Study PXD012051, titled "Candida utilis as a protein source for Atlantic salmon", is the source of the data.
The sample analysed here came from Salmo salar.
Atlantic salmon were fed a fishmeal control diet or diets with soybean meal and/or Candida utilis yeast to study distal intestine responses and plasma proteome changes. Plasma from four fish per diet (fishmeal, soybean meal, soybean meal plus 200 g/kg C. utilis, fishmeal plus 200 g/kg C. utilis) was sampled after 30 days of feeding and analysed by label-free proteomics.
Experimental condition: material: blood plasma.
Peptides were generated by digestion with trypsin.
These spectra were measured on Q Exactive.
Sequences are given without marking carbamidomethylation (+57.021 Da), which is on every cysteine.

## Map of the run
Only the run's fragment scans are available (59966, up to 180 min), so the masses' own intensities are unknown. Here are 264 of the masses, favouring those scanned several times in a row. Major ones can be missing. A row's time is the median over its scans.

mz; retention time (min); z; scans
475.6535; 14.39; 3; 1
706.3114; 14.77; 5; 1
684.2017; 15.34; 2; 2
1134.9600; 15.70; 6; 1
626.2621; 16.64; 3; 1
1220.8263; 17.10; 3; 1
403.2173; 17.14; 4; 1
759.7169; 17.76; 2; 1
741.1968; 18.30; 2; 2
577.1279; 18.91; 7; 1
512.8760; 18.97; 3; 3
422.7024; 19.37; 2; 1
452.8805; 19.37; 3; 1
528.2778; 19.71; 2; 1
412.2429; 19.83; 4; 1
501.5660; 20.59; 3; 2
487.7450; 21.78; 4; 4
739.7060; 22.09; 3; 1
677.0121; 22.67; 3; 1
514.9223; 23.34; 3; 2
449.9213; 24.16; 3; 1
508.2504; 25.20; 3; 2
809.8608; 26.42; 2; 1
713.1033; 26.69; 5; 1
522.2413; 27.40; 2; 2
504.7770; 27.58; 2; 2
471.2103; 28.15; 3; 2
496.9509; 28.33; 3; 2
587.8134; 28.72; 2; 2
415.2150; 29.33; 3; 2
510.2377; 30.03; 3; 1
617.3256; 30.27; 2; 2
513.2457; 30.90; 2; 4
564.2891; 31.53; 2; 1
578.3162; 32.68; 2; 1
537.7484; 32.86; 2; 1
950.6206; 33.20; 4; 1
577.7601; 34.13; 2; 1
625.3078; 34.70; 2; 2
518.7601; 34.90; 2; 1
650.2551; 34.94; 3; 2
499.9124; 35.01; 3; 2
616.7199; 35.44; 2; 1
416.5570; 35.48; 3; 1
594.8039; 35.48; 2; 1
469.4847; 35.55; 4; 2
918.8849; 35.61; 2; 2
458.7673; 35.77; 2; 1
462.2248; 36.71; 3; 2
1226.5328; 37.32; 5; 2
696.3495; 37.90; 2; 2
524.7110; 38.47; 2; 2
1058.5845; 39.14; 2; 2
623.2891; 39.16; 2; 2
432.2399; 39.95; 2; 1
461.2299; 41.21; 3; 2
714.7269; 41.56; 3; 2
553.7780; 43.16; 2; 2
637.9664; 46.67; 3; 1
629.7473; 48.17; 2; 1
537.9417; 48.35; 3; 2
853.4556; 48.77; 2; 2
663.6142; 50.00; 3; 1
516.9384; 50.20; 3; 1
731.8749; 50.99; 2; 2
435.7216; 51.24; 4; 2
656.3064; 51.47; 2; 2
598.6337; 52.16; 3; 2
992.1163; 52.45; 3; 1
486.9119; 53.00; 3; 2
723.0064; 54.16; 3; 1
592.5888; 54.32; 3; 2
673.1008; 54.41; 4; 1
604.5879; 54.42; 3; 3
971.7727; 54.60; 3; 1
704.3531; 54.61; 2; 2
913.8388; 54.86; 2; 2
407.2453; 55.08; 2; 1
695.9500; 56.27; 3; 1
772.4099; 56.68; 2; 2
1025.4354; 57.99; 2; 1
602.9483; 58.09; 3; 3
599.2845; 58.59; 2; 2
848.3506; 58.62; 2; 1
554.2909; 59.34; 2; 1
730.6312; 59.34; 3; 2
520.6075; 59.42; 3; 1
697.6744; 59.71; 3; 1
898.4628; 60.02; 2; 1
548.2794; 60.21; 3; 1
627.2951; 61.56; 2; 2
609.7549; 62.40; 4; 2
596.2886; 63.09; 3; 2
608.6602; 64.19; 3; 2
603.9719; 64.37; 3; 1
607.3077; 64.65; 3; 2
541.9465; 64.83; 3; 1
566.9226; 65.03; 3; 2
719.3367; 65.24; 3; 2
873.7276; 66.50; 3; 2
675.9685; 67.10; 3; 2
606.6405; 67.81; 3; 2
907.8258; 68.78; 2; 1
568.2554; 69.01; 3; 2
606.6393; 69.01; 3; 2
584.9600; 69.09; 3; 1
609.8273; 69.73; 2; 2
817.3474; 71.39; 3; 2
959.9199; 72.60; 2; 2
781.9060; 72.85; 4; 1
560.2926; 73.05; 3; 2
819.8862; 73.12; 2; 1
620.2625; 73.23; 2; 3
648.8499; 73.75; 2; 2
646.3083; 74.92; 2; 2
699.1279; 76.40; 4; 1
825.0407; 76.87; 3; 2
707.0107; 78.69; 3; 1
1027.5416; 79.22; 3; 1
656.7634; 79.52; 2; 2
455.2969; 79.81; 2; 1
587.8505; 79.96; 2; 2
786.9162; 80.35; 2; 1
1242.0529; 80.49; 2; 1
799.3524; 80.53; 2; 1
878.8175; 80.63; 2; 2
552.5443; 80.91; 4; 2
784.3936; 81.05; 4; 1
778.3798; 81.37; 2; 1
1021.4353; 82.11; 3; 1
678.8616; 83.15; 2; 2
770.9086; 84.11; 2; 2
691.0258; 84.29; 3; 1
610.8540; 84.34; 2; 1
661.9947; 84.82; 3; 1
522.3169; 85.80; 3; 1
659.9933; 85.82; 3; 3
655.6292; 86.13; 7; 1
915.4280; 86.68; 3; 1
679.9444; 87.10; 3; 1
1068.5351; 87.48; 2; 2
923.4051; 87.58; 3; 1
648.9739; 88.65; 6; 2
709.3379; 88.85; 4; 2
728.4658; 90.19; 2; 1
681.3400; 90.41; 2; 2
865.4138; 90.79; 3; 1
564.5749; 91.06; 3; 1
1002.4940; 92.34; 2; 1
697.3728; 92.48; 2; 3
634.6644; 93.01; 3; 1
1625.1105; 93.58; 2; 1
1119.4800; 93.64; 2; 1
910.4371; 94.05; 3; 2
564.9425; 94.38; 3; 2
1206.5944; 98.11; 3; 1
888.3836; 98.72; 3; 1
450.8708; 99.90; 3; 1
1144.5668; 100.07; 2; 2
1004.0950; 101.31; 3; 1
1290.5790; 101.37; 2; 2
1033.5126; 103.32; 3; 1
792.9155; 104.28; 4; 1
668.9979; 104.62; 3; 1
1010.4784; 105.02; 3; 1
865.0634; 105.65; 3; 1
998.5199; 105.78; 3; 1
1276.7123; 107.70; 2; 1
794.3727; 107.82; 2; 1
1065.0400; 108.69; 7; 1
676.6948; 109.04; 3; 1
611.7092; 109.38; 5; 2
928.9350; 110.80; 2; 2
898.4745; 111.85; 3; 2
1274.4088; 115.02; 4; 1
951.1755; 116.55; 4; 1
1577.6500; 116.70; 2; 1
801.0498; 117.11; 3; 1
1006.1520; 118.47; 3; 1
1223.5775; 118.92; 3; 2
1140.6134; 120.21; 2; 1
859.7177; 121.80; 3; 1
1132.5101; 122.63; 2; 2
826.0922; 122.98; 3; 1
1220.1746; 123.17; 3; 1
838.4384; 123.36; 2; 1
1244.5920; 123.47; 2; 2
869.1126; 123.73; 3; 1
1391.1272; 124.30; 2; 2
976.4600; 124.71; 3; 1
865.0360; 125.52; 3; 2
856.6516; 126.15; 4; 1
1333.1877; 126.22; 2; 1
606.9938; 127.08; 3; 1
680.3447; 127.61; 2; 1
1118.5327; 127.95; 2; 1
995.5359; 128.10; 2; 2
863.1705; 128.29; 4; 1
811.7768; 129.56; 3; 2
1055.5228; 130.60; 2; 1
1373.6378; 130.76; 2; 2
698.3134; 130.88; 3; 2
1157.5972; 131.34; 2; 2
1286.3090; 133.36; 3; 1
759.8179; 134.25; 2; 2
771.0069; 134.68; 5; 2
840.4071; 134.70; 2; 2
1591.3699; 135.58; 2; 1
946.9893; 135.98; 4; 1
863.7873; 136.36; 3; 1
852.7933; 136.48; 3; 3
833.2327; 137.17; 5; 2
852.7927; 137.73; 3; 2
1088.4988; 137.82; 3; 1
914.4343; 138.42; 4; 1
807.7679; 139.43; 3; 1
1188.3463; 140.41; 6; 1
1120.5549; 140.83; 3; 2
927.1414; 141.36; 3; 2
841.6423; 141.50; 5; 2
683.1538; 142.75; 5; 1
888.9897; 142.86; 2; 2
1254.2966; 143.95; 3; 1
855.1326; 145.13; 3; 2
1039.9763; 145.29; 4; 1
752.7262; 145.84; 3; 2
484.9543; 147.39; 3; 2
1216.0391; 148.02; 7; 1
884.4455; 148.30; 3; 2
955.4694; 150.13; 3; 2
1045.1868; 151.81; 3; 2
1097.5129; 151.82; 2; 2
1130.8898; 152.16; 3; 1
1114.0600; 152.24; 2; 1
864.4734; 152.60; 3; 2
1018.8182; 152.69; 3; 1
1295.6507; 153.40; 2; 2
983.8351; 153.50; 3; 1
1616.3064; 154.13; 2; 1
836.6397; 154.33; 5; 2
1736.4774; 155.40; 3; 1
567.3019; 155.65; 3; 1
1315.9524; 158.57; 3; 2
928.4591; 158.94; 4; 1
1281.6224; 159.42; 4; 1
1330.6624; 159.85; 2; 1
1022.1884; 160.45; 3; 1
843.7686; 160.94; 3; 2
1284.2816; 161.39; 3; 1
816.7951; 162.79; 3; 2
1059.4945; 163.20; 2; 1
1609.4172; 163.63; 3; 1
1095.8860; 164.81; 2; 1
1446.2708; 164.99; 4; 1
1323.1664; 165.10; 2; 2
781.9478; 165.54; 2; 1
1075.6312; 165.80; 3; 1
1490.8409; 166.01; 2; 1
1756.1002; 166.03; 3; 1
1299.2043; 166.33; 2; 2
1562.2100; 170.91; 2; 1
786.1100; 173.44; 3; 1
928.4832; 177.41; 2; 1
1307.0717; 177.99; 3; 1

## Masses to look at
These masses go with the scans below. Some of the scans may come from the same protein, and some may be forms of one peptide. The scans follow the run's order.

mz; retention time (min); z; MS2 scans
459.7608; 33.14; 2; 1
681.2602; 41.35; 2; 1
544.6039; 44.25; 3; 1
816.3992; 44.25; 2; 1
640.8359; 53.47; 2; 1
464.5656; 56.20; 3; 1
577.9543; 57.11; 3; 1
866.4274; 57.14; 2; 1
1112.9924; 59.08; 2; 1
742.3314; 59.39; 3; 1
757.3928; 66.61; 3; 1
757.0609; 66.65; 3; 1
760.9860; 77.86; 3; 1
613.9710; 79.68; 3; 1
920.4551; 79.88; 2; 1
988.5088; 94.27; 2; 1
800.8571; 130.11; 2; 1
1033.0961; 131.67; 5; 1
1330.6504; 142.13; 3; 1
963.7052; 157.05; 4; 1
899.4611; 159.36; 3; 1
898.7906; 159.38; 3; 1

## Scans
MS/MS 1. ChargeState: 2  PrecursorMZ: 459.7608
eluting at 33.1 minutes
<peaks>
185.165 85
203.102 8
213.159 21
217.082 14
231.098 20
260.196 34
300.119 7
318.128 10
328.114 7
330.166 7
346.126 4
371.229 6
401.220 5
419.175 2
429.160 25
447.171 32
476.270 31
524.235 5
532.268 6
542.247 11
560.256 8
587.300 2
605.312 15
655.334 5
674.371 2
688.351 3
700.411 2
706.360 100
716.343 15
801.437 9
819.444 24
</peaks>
Candidates, best first:
1. VLTESEIK, 99%
From: MHC class I antigen (Sasa-ULA, A7KIK0)
Fragment matches: 260.196 [y2+], 476.270 [y4+], 605.312 [y5+], 706.360 [y6+], 819.444 [y7+], 213.159 [b2+], 371.229 [y3-H2O+], 587.300 [y5-H2O+], 688.351 [y6-H2O+], 801.437 [y7-H2O+], 401.220 [y7-H2O++], 185.165 [a2+], 203.102 [internal TE-CO], 217.082 [internal ES], 231.098 [internal TE], 300.119 [internal TES-H2O], 318.128 [internal TES], 328.114 [internal ESE-H2O], 330.166 [internal SEI], 346.126 [internal ESE], 447.171 [internal TESE]

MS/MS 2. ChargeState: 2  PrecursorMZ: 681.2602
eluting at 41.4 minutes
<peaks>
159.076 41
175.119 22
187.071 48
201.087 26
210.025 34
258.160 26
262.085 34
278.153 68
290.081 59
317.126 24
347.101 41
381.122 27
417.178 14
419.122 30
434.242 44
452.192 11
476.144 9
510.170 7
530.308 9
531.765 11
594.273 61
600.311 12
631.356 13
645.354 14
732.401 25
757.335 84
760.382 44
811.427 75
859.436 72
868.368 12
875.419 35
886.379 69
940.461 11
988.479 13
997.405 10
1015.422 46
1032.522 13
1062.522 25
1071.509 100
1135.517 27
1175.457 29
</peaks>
Candidates, best first:
1. GECEEYCGVMK, 99%
From: Protein AMBP (AMBP, B5XD04)
Fragment matches: 278.153 [y2+], 434.242 [y4+], 594.273 [y5+], 757.335 [y6+], 886.379 [y7+], 1015.422 [y8+], 1175.457 [y9+], 187.071 [b2+], 347.101 [b3+], 476.144 [b4+], 868.368 [y7-H2O+], 997.405 [y8-H2O+], 159.076 [a2+], 262.085 [internal EC-CO], 290.081 [internal EC], 317.126 [internal CGV], 381.122 [internal YCG], 419.122 [internal ECE]

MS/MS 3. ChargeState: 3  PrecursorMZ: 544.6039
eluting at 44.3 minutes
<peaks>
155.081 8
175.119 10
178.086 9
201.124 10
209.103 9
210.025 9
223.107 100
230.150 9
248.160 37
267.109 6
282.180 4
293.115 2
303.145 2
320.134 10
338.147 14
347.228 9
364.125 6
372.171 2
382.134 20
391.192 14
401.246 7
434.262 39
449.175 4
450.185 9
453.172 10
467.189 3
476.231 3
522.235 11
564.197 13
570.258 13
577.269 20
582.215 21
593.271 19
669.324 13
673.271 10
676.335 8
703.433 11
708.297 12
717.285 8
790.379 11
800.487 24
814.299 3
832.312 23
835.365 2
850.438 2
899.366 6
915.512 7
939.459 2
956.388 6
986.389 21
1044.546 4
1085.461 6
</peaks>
Candidates, best first:
1. SYEAHEDPGVISVTK, 99%
From: Transaldolase (LOC106587773, A0ABM3E089)
Fragment matches: 248.160 [y2+], 347.228 [y3+], 434.262 [y4+], 703.433 [y7+], 800.487 [y8+], 915.512 [y9+], 1044.546 [y10+], 717.285 [b6+], 832.312 [b7+], 986.389 [b9+], 1085.461 [b10+], 230.150 [y2-H2O+], 814.299 [b7-H2O+], 223.107 [a2+], 155.081 [internal PG], 201.124 [internal IS], 209.103 [internal AH], 267.109 [internal HE], 293.115 [internal YE], 320.134 [internal EAH-H2O], 338.147 [internal EAH], 364.125 [internal HED-H2O], 382.134 [internal HED], 453.172 [internal AHED], 467.189 [internal EAHE]

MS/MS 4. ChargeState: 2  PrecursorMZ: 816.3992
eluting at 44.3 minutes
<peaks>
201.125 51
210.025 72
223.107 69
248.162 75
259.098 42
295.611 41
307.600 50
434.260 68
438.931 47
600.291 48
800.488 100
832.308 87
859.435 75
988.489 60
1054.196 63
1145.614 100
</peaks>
Same neutral mass as scan 3, at another charge and at about the same time. Recurring here: that scan's b7+, y2+, y4+ and y8+.
Candidates, best first:
1. SYEAHEDPGVISVTK, 60%
2. something unlisted, 40%
From: Transaldolase (LOC106587773, A0ABM3E089), if the peptide is right
Fragment matches: 248.162 [y2+], 434.260 [y4+], 800.488 [y8+], 832.308 [b7+], 223.107 [a2+]

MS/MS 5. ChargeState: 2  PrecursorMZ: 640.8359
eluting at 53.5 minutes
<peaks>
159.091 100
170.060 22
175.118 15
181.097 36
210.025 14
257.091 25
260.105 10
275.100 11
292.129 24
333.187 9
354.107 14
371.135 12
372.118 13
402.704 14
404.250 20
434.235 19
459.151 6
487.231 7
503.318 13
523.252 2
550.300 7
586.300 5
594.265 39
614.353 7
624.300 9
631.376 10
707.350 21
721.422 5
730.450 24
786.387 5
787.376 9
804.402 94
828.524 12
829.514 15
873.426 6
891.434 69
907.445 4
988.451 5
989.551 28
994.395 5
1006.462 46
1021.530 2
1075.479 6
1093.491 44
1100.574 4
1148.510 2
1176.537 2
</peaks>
Candidates, best first:
1. YQCVVQVTGVK, 99%
From: MHC class I antigen (Sasa-ULA, A7KIK0)
Fragment matches: 404.250 [y4+], 503.318 [y5+], 631.376 [y6+], 730.450 [y7+], 829.514 [y8+], 989.551 [y9+], 292.129 [b2+], 614.353 [y6-NH3+], 1100.574 [y10-NH3+], 550.300 [y10-H2O++], 275.100 [b2-NH3+]

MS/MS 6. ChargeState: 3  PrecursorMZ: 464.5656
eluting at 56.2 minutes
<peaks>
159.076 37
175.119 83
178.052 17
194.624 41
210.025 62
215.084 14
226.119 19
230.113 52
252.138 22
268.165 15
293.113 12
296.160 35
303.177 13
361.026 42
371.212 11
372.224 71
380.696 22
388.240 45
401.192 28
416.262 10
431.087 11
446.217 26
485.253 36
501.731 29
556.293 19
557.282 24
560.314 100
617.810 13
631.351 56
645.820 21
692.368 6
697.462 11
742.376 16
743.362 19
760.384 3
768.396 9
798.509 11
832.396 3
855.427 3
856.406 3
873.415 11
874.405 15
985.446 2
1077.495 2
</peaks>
Candidates, best first:
1. TGLTQMWAN(deam)GRR, 99%
From: Pentraxin family member (CRP, B5X672)
Fragment matches: 175.119 [y1+], 388.240 [y3+], 194.624 [y3++], 252.138 [y4++], 760.384 [y6+], 380.696 [y6++], 446.217 [y7++], 645.820 [y11++], 159.076 [b2+], 371.212 [y3-NH3+], 485.253 [y4-H2O+], 557.282 [y5-NH3+], 743.362 [y6-NH3+], 874.405 [y7-NH3+], 501.731 [y8-NH3++]

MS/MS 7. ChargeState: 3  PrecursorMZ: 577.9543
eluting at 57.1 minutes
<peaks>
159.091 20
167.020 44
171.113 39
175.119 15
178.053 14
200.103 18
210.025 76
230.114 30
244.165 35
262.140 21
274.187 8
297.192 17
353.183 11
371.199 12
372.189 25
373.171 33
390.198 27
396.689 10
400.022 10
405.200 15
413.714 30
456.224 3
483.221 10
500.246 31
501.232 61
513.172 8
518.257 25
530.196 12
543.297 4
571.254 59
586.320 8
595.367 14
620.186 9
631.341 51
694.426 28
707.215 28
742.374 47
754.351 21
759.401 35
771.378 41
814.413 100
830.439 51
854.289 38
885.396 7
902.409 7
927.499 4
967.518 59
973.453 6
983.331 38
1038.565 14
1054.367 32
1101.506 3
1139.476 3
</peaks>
Candidates, best first:
1. LKWDNNMAQIQQDK, 99%
From: MHC class I antigen (Sasa-ULA, A7KIK0)
Fragment matches: 262.140 [y2+], 390.198 [y3+], 518.257 [y4+], 631.341 [y5+], 759.401 [y6+], 830.439 [y7+], 543.297 [b4+], 771.378 [b6+], 973.453 [b8+], 1101.506 [b9+], 372.189 [y3-H2O+], 373.171 [y3-NH3+], 500.246 [y4-H2O+], 501.232 [y4-NH3+], 742.374 [y6-NH3+], 371.199 [y6-H2O++], 754.351 [b6-NH3+], 885.396 [b7-NH3+], 530.196 [internal WDNN], 159.091 [Imm-W]

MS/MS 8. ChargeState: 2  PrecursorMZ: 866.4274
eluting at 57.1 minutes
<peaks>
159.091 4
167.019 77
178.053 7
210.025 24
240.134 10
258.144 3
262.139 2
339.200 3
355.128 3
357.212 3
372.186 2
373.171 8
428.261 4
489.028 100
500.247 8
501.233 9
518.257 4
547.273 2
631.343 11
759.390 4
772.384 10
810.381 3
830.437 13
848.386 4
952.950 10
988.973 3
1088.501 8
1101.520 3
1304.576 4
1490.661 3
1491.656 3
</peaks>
The same neutral mass as scan 7, at another charge and at about the same time. Shared peaks include scan 7's b9+, y2+, y4+, y5+, y6+ and y7+.
Candidates, best first:
1. LKWDNNMAQIQQDK, 99%
From: MHC class I antigen (Sasa-ULA, A7KIK0)
Fragment matches: 262.139 [y2+], 518.257 [y4+], 631.343 [y5+], 759.390 [y6+], 830.437 [y7+], 1304.576 [y11+], 1490.661 [y12+], 428.261 [b3+], 1101.520 [b9+], 372.186 [y3-H2O+], 373.171 [y3-NH3+], 500.247 [y4-H2O+], 501.233 [y4-NH3+], 159.091 [Imm-W], 1491.656 [y12+ iso1]

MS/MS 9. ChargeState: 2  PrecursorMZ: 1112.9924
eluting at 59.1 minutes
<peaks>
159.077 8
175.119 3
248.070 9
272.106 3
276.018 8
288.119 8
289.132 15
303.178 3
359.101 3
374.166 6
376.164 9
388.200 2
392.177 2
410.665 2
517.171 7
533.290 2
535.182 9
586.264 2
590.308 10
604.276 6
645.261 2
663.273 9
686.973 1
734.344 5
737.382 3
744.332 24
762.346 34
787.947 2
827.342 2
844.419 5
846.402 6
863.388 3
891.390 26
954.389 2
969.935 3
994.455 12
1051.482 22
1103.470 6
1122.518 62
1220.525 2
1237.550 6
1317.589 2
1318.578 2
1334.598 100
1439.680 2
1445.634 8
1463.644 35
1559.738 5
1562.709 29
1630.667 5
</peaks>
Candidates, best first:
1. SAESCKVEPDAGPCFGMVQR, 99%
From: Protein AMBP (AMBP, B5XD04)
Fragment matches: 175.119 [y1+], 303.178 [y2+], 533.290 [y4+], 590.308 [y5+], 737.382 [y6+], 994.455 [y8+], 1051.482 [y9+], 1122.518 [y10+], 1237.550 [y11+], 1334.598 [y12+], 1463.644 [y13+], 1562.709 [y14+], 159.077 [b2+], 288.119 [b3+], 535.182 [b5+], 663.273 [b6+], 762.346 [b7+], 891.390 [b8+], 1103.470 [b10+], 1220.525 [y11-NH3+], 1445.634 [y13-H2O+], 517.171 [b5-H2O+], 645.261 [b6-H2O+], 744.332 [b7-H2O+], 863.388 [a8+], 248.070 [internal SC], 289.132 [internal CK], 376.164 [internal SCK], 388.200 [internal CKV]

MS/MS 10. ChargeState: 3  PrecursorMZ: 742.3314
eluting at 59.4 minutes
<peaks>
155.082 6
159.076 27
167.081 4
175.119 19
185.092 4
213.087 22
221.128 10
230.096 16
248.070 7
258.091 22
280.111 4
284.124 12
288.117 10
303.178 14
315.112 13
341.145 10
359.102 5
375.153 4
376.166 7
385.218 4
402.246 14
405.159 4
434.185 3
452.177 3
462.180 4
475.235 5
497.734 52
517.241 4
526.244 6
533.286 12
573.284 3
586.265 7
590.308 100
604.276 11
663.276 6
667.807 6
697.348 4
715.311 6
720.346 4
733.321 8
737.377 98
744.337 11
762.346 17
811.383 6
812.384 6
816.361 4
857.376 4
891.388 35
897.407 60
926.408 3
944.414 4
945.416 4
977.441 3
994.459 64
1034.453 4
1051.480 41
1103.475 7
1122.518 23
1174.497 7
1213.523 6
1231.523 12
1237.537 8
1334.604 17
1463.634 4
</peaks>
Same neutral mass as scan 9, in a different charge state and at about the same time. Shared peaks include that scan's y5+, y6+, y8+, y9+, y10+, y11+, y12+ and y13+.
Candidates, best first:
1. SAESCKVEPDAGPCFGMVQR, 99%
From: Protein AMBP (AMBP, B5XD04)
Fragment matches: 175.119 [y1+], 303.178 [y2+], 402.246 [y3+], 533.286 [y4+], 590.308 [y5+], 737.377 [y6+], 897.407 [y7+], 994.459 [y8+], 497.734 [y8++], 1051.480 [y9+], 526.244 [y9++], 1122.518 [y10+], 1237.537 [y11+], 1334.604 [y12+], 667.807 [y12++], 1463.634 [y13+], 159.076 [b2+], 288.117 [b3+], 375.153 [b4+], 663.276 [b6+], 762.346 [b7+], 891.388 [b8+], 1103.475 [b10+], 1174.497 [b11+], 1231.523 [b12+], 385.218 [y3-NH3+], 573.284 [y5-NH3+], 720.346 [y6-NH3+], 977.441 [y8-NH3+], 1034.453 [y9-NH3+], 744.337 [b7-H2O+], 1213.523 [b12-H2O+], 155.082 [internal GP], 185.092 [internal PD-CO], 213.087 [internal PD], 230.096 [internal PC-CO], 248.070 [internal SC], 258.091 [internal PC], 284.124 [internal PDA], 315.112 [internal GPC], 341.145 [internal PDAG], 376.166 [internal SCK], 405.159 [internal PCF], 462.180 [internal GPCF], 475.235 [internal SCKV], 517.241 [internal CKVE]

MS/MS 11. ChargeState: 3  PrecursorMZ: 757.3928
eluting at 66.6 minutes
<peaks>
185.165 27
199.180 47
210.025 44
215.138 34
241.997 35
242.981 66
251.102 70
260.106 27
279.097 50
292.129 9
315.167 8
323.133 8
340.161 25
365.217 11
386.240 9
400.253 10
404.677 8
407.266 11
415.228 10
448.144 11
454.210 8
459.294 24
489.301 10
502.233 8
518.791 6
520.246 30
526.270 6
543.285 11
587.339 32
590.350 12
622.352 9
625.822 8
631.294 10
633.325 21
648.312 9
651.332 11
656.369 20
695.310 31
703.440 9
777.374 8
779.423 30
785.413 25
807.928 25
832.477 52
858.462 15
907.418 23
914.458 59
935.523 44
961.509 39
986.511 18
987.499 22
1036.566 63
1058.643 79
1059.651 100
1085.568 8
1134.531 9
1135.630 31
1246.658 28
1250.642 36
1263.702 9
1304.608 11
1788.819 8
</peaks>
Candidates, best first:
1. NNKYQCVVQVTGVKEDFIK with an M+1 precursor, 99%
From: MHC class I antigen (Sasa-ULA, A7KIK0)
Fragment matches: 407.266 [y3+], 651.332 [y5+], 779.423 [y6+], 935.523 [y8+], 1036.566 [y9+], 518.791 [y9++], 1135.630 [y10+], 1263.702 [y11+], 520.246 [b4+], 648.312 [b5+], 404.677 [b6++], 907.418 [b7+], 454.210 [b7++], 1134.531 [b9+], 633.325 [y5-H2O+], 1246.658 [y11-NH3+], 340.161 [b3-NH3+], 502.233 [b4-H2O+], 631.294 [b5-NH3+], 386.240 [internal TGVK]

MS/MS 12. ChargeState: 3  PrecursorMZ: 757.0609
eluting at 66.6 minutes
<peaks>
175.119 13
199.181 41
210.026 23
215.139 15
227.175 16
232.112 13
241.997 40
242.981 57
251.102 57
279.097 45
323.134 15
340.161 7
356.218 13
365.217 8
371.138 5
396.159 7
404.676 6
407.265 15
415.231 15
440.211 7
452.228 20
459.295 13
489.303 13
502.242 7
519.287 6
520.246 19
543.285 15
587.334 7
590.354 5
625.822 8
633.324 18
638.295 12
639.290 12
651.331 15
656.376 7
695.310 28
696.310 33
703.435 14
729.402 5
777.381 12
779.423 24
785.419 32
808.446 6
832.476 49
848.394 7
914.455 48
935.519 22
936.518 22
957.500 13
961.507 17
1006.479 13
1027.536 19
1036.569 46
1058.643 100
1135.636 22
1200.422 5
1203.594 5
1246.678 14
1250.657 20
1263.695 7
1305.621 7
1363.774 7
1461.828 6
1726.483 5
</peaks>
Candidates, best first:
1. NNKYQCVVQVTGVKEDFIK, 99%
From: MHC class I antigen (Sasa-ULA, A7KIK0)
Fragment matches: 407.265 [y3+], 651.331 [y5+], 779.423 [y6+], 935.519 [y8+], 1036.569 [y9+], 1135.636 [y10+], 1263.695 [y11+], 1461.828 [y13+], 520.246 [b4+], 404.676 [b6++], 1006.479 [b8+], 633.324 [y5-H2O+], 1246.678 [y11-NH3+], 340.161 [b3-NH3+], 502.242 [b4-H2O+], 396.159 [b6-NH3++], 936.518 [y8+ iso1]

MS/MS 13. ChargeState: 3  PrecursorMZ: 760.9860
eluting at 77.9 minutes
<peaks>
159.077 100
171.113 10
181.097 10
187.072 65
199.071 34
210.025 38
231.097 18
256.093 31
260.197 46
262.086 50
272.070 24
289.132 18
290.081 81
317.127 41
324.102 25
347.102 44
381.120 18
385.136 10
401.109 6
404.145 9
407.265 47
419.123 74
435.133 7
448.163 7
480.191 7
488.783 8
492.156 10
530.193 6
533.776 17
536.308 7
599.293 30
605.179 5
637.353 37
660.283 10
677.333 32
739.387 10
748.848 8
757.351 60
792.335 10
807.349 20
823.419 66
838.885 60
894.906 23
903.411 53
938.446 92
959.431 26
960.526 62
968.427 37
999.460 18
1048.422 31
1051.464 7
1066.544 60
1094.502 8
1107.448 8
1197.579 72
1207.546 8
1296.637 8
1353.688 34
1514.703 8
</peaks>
Against scan 2, this peptide measures about 919.43 Da heavier. Shared peaks include that scan's b2+ and b3+. Shifted by that mass: that scan's y2+ to 1197.579 (y10+ here), y4+ to 1353.688 (y12+ here).
Candidates, best first:
1. GECEEYCGVMKDGETEFLK, 99%
From: Protein AMBP (AMBP, B5XD04)
Fragment matches: 260.197 [y2+], 407.265 [y3+], 536.308 [y4+], 637.353 [y5+], 823.419 [y7+], 938.446 [y8+], 1066.544 [y9+], 533.776 [y9++], 1197.579 [y10+], 599.293 [y10++], 1296.637 [y11+], 1353.688 [y12+], 677.333 [y12++], 757.351 [y13++], 838.885 [y14++], 903.411 [y15++], 187.072 [b2+], 347.102 [b3+], 605.179 [b5+], 748.848 [y13-NH3++], 894.906 [y15-NH3++], 959.431 [y16-NH3++], 159.077 [a2+], 231.097 [internal ET], 262.086 [internal EC-CO], 272.070 [internal EC-H2O], 290.081 [internal EC], 317.127 [internal CGV], 324.102 [internal YC], 381.120 [internal YCG], 401.109 [internal ECE-H2O], 419.123 [internal ECE], 480.191 [internal YCGV]

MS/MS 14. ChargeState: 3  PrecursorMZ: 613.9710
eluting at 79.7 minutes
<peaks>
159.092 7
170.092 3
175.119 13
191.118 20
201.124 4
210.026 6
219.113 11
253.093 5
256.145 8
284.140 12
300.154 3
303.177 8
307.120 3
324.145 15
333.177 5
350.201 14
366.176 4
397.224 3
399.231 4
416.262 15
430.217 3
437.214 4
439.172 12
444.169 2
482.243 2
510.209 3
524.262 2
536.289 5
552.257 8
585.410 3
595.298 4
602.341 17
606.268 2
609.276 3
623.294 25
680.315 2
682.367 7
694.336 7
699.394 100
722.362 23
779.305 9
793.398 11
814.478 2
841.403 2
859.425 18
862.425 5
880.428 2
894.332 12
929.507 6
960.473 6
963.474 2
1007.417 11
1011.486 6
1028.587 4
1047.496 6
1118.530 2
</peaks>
Candidates, best first:
1. WHDIAVASTCPWIQR, 99%
From: Protein AMBP (AMBP, B5XD04)
Fragment matches: 175.119 [y1+], 303.177 [y2+], 416.262 [y3+], 602.341 [y4+], 699.394 [y5+], 350.201 [y5++], 859.425 [y6+], 430.217 [y6++], 960.473 [y7+], 1047.496 [y8+], 324.145 [b2+], 439.172 [b3+], 552.257 [b4+], 623.294 [b5+], 722.362 [b6+], 793.398 [b7+], 880.428 [b8+], 399.231 [y3-NH3+], 682.367 [y5-NH3+], 862.425 [b8-H2O+], 963.474 [b9-H2O+], 524.262 [a4+], 595.298 [a5+], 253.093 [internal HD], 256.145 [internal PW-CO], 284.140 [internal PW], 300.154 [internal DIA], 366.176 [internal HDI], 397.224 [internal PWI], 437.214 [internal HDIA], 444.169 [internal CPW], 159.092 [Imm-W]

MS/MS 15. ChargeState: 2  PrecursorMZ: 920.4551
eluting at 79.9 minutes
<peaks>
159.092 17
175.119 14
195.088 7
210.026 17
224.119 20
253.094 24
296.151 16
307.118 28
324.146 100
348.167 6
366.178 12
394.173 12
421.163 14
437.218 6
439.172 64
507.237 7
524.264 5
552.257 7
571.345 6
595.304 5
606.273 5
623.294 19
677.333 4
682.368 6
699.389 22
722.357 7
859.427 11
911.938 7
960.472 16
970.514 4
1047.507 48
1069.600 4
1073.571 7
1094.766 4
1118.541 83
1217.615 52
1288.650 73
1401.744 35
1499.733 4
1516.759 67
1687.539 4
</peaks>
The same neutral mass as scan 14, at another charge and at about the same time. Recurring here: scan 14's b4+, b5+, b6+, y1+, y5+, y6+, y7+ and y8+.
Candidates, best first:
1. WHDIAVASTCPWIQR, 99%
From: Protein AMBP (AMBP, B5XD04)
Fragment matches: 175.119 [y1+], 699.389 [y5+], 859.427 [y6+], 960.472 [y7+], 1047.507 [y8+], 1118.541 [y9+], 1217.615 [y10+], 1288.650 [y11+], 1401.744 [y12+], 1516.759 [y13+], 324.146 [b2+], 439.172 [b3+], 552.257 [b4+], 623.294 [b5+], 722.357 [b6+], 682.368 [y5-NH3+], 1499.733 [y13-NH3+], 421.163 [b3-H2O+], 296.151 [a2+], 524.264 [a4+], 911.938 [precursor-NH3++], 253.094 [internal HD], 366.178 [internal HDI], 437.218 [internal HDIA], 159.092 [Imm-W]

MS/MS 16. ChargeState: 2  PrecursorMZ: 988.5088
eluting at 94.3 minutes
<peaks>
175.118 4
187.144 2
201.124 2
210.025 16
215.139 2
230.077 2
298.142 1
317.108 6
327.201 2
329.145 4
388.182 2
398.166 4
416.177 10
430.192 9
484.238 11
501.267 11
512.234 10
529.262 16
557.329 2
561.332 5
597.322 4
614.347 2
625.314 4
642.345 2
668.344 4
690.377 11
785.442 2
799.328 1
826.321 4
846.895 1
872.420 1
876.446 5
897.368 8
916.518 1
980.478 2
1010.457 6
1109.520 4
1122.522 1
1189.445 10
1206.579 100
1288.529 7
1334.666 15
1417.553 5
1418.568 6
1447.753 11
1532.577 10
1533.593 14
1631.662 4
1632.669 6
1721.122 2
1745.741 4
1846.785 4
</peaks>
Candidates, best first:
1. LSDNVLKPVIAMTMCQR, 99%
From: Pentraxin family member (CRP, B5X672)
Fragment matches: 175.118 [y1+], 826.321 [y6+], 897.368 [y7+], 1010.457 [y8+], 1109.520 [y9+], 1206.579 [y10+], 1334.666 [y11+], 1447.753 [y12+], 201.124 [b2+], 430.192 [b4+], 529.262 [b5+], 642.345 [b6+], 298.142 [b3-H2O+], 512.234 [b5-NH3+], 625.314 [b6-NH3+], 501.267 [a5+], 614.347 [a6+], 230.077 [internal DN], 317.108 [internal SDN], 327.201 [internal NVL], 329.145 [internal DNV], 416.177 [internal SDNV]

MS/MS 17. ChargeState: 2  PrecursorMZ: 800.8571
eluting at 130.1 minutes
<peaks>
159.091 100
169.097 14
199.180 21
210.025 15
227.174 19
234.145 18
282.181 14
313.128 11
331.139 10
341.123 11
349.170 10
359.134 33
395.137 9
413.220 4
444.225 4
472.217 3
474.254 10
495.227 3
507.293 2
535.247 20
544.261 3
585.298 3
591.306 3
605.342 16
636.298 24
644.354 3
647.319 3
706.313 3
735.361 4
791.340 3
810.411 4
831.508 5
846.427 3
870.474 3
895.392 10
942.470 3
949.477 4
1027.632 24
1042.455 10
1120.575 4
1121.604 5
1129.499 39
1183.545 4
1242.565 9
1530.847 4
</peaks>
Candidates, best first:
1. N(deam)GWISFCVTWDSK, 98%
From: Pentraxin family member (CRP, B5X672)
Fragment matches: 234.145 [y2+], 349.170 [y3+], 535.247 [y4+], 636.298 [y5+], 735.361 [y6+], 895.392 [y7+], 1042.455 [y8+], 1129.499 [y9+], 1242.565 [y10+], 359.134 [b3+], 472.217 [b4+], 706.313 [b6+], 341.123 [b3-H2O+], 331.139 [a3+], 444.225 [a4+], 395.137 [internal SFC], 159.091 [Imm-W]

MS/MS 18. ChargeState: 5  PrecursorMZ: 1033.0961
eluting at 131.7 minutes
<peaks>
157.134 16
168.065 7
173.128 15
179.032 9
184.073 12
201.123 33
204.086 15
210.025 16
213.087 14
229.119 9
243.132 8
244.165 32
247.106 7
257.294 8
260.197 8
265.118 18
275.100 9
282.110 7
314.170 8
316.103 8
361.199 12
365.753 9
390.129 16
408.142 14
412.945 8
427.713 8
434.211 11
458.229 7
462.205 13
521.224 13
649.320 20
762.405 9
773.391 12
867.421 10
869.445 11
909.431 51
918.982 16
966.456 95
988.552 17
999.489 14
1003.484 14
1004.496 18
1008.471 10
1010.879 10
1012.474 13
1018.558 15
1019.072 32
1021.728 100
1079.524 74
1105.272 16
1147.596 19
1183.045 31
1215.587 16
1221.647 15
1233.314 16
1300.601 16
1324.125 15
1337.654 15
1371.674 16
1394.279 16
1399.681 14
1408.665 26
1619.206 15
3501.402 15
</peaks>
Candidates, best first: unknown

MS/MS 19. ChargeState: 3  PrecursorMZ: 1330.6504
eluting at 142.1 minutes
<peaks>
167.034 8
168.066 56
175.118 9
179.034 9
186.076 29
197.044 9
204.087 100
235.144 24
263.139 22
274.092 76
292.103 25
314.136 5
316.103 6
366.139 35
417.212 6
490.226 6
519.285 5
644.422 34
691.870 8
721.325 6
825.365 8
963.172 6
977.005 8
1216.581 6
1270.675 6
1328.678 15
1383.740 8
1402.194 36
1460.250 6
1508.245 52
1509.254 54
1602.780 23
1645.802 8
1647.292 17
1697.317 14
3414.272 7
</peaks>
Candidates, best first:
1. YVYTATSGMPDFPEFMTVGLVNGEPISYYDSIIRR with an M+1 precursor, 60%
2. something unlisted, 40%
From: MHC class I antigen (Sasa-ULA, A7KIK0), if the peptide is right
Fragment matches: 175.118 [y1+], 644.422 [y5+], 691.870 [y11++], 1328.678 [y23++], 1402.194 [y24++], 1508.245 [y26++], 1645.802 [y29++], 263.139 [b2+], 825.365 [b8-H2O+], 235.144 [a2+]

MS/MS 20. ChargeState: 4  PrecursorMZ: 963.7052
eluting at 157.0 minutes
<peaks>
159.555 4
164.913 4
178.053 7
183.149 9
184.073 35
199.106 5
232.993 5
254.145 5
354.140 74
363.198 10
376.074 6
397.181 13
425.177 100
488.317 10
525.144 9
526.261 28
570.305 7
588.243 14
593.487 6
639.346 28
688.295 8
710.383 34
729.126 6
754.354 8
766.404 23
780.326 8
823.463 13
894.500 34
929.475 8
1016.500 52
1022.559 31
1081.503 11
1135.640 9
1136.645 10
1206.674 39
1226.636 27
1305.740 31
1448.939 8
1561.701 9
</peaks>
Candidates, best first:
1. YVYTATSGMPDFPEFM(ox)TVGLVN(deam)GEPISYYDSIIR with an M+2 precursor, 50%
2. something unlisted, 50%
From: MHC class I antigen (Sasa-ULA, A7KIK0), if the peptide is right
Fragment matches: 488.317 [y4+], 766.404 [y6+], 929.475 [y7+], 1016.500 [y8+], 1226.636 [y10+]

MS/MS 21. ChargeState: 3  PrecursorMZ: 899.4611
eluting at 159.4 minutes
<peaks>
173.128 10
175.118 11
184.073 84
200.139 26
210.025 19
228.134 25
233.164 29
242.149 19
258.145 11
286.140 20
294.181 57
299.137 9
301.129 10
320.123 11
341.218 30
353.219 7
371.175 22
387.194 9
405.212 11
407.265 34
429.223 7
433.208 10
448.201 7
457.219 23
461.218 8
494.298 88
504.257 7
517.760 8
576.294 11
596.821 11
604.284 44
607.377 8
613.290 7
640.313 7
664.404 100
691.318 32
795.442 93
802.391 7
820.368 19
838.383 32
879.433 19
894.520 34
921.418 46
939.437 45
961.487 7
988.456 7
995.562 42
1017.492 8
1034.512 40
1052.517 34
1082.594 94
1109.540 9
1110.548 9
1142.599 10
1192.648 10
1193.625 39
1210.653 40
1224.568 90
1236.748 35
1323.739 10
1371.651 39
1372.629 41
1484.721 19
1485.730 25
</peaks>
Candidates, best first:
1. GVYHFSFTIGDFLQSTVMGLSLFK with an M+2 precursor, 99%
From: Complement C1q-like protein 2 (LOC106568124, A0A1S3LRM2)
Fragment matches: 294.181 [y2+], 407.265 [y3+], 494.298 [y4+], 607.377 [y5+], 664.404 [y6+], 795.442 [y7+], 894.520 [y8+], 995.562 [y9+], 1082.594 [y10+], 1210.653 [y11+], 1323.739 [y12+], 457.219 [b4+], 604.284 [b5+], 691.318 [b6+], 838.383 [b7+], 939.437 [b8+], 1052.517 [b9+], 1109.540 [b10+], 1224.568 [b11+], 1371.651 [b12+], 1484.721 [b13+], 1192.648 [y11-H2O+], 1193.625 [y11-NH3+], 596.821 [y11-H2O++], 820.368 [b7-H2O+], 921.418 [b8-H2O+], 461.218 [b8-H2O++], 1034.512 [b9-H2O+], 517.760 [b9-H2O++], 429.223 [a4+], 576.294 [a5+], 242.149 [internal LQ], 258.145 [internal GLS], 286.140 [internal IGD], 301.129 [internal YH], 320.123 [internal GDF], 433.208 [internal IGDF], 448.201 [internal YHF], 1110.548 [b10+ iso1], 1485.730 [b13+ iso1]

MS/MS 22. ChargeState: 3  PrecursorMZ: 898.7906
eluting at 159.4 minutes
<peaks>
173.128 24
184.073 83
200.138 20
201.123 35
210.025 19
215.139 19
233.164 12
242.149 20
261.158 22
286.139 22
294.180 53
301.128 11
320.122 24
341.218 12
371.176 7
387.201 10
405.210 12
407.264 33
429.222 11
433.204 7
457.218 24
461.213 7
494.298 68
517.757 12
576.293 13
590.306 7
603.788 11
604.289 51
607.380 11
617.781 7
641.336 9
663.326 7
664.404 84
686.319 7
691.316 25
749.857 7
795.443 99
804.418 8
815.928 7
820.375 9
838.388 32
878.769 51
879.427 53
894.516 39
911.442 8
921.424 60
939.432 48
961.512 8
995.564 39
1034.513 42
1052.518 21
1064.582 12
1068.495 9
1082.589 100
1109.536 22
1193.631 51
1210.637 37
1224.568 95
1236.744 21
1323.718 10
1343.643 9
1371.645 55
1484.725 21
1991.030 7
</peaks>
Candidates, best first:
1. GVYHFSFTIGDFLQSTVMGLSLFK, 99%
From: Complement C1q-like protein 2 (LOC106568124, A0A1S3LRM2)
Fragment matches: 294.180 [y2+], 407.264 [y3+], 494.298 [y4+], 607.380 [y5+], 664.404 [y6+], 795.443 [y7+], 894.516 [y8+], 995.564 [y9+], 1082.589 [y10+], 1210.637 [y11+], 1323.718 [y12+], 457.218 [b4+], 604.289 [b5+], 691.316 [b6+], 838.388 [b7+], 939.432 [b8+], 1052.518 [b9+], 1109.536 [b10+], 1224.568 [b11+], 1371.645 [b12+], 686.319 [b12++], 1484.725 [b13+], 1064.582 [y10-H2O+], 1193.631 [y11-NH3+], 820.375 [b7-H2O+], 921.424 [b8-H2O+], 461.213 [b8-H2O++], 1034.513 [b9-H2O+], 517.757 [b9-H2O++], 603.788 [b11-H2O++], 429.222 [a4+], 576.293 [a5+], 663.326 [a6+], 911.442 [a8+], 1343.643 [a12+], 173.128 [internal TV-CO], 201.123 [internal TV], 215.139 [internal TI], 233.164 [internal FL-CO], 242.149 [internal LQ], 261.158 [internal FL], 286.139 [internal IGD], 301.128 [internal YH], 320.122 [internal GDF], 433.204 [internal IGDF]

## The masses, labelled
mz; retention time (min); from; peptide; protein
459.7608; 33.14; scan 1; VLTESEIK; Sasa-ULA
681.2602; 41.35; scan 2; GECEEYCGVMK; AMBP
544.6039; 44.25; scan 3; SYEAHEDPGVISVTK; Transaldolase (A0ABM3E089)
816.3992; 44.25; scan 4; SYEAHEDPGVISVTK (uncertain); Transaldolase (A0ABM3E089), if the peptide is right
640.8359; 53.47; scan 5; YQCVVQVTGVK; Sasa-ULA
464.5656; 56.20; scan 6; TGLTQMWAN(deam)GRR; CRP
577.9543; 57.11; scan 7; LKWDNNMAQIQQDK; Sasa-ULA
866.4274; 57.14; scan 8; LKWDNNMAQIQQDK; Sasa-ULA
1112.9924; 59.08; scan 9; SAESCKVEPDAGPCFGMVQR; AMBP
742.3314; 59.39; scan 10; SAESCKVEPDAGPCFGMVQR; AMBP
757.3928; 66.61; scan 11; NNKYQCVVQVTGVKEDFIK with an M+1 precursor; Sasa-ULA
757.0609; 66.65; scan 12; NNKYQCVVQVTGVKEDFIK; Sasa-ULA
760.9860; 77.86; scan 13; GECEEYCGVMKDGETEFLK; AMBP
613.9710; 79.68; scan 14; WHDIAVASTCPWIQR; AMBP
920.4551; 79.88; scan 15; WHDIAVASTCPWIQR; AMBP
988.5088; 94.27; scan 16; LSDNVLKPVIAMTMCQR; CRP
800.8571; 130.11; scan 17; N(deam)GWISFCVTWDSK; CRP
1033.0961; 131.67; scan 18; not assigned; -
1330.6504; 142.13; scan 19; YVYTATSGMPDFPEFMTVGLVNGEPISYYDSIIRR with an M+1 precursor (uncertain); Sasa-ULA, if the peptide is right
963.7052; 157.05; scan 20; YVYTATSGMPDFPEFM(ox)TVGLVN(deam)GEPISYYDSIIR with an M+2 precursor (only a guess); Sasa-ULA, if the peptide is right
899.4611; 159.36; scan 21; GVYHFSFTIGDFLQSTVMGLSLFK with an M+2 precursor; Complement C1q-like protein 2 (A0A1S3LRM2)
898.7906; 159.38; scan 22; GVYHFSFTIGDFLQSTVMGLSLFK; Complement C1q-like protein 2 (A0A1S3LRM2)

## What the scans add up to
- Scans 1, 5, 7, 8, 11 and 12: 4 peptides of MHC class I antigen (Sasa-ULA, A7KIK0). These scans cover residues 160-173 and 269-295 of its 325 residues. Scans 19 and 20 may belong here too.
- Scans 2, 9, 10, 13, 14 and 15: 4 peptides of Protein AMBP (AMBP, B5XD04). These scans cover residues 43-57, 233-252 and 337-355 of its 357 residues.
- Scans 6, 16 and 17: 3 peptides of Pentraxin family member (CRP, B5X672). These scans cover residues 46-62 and 114-138 of its 231 residues.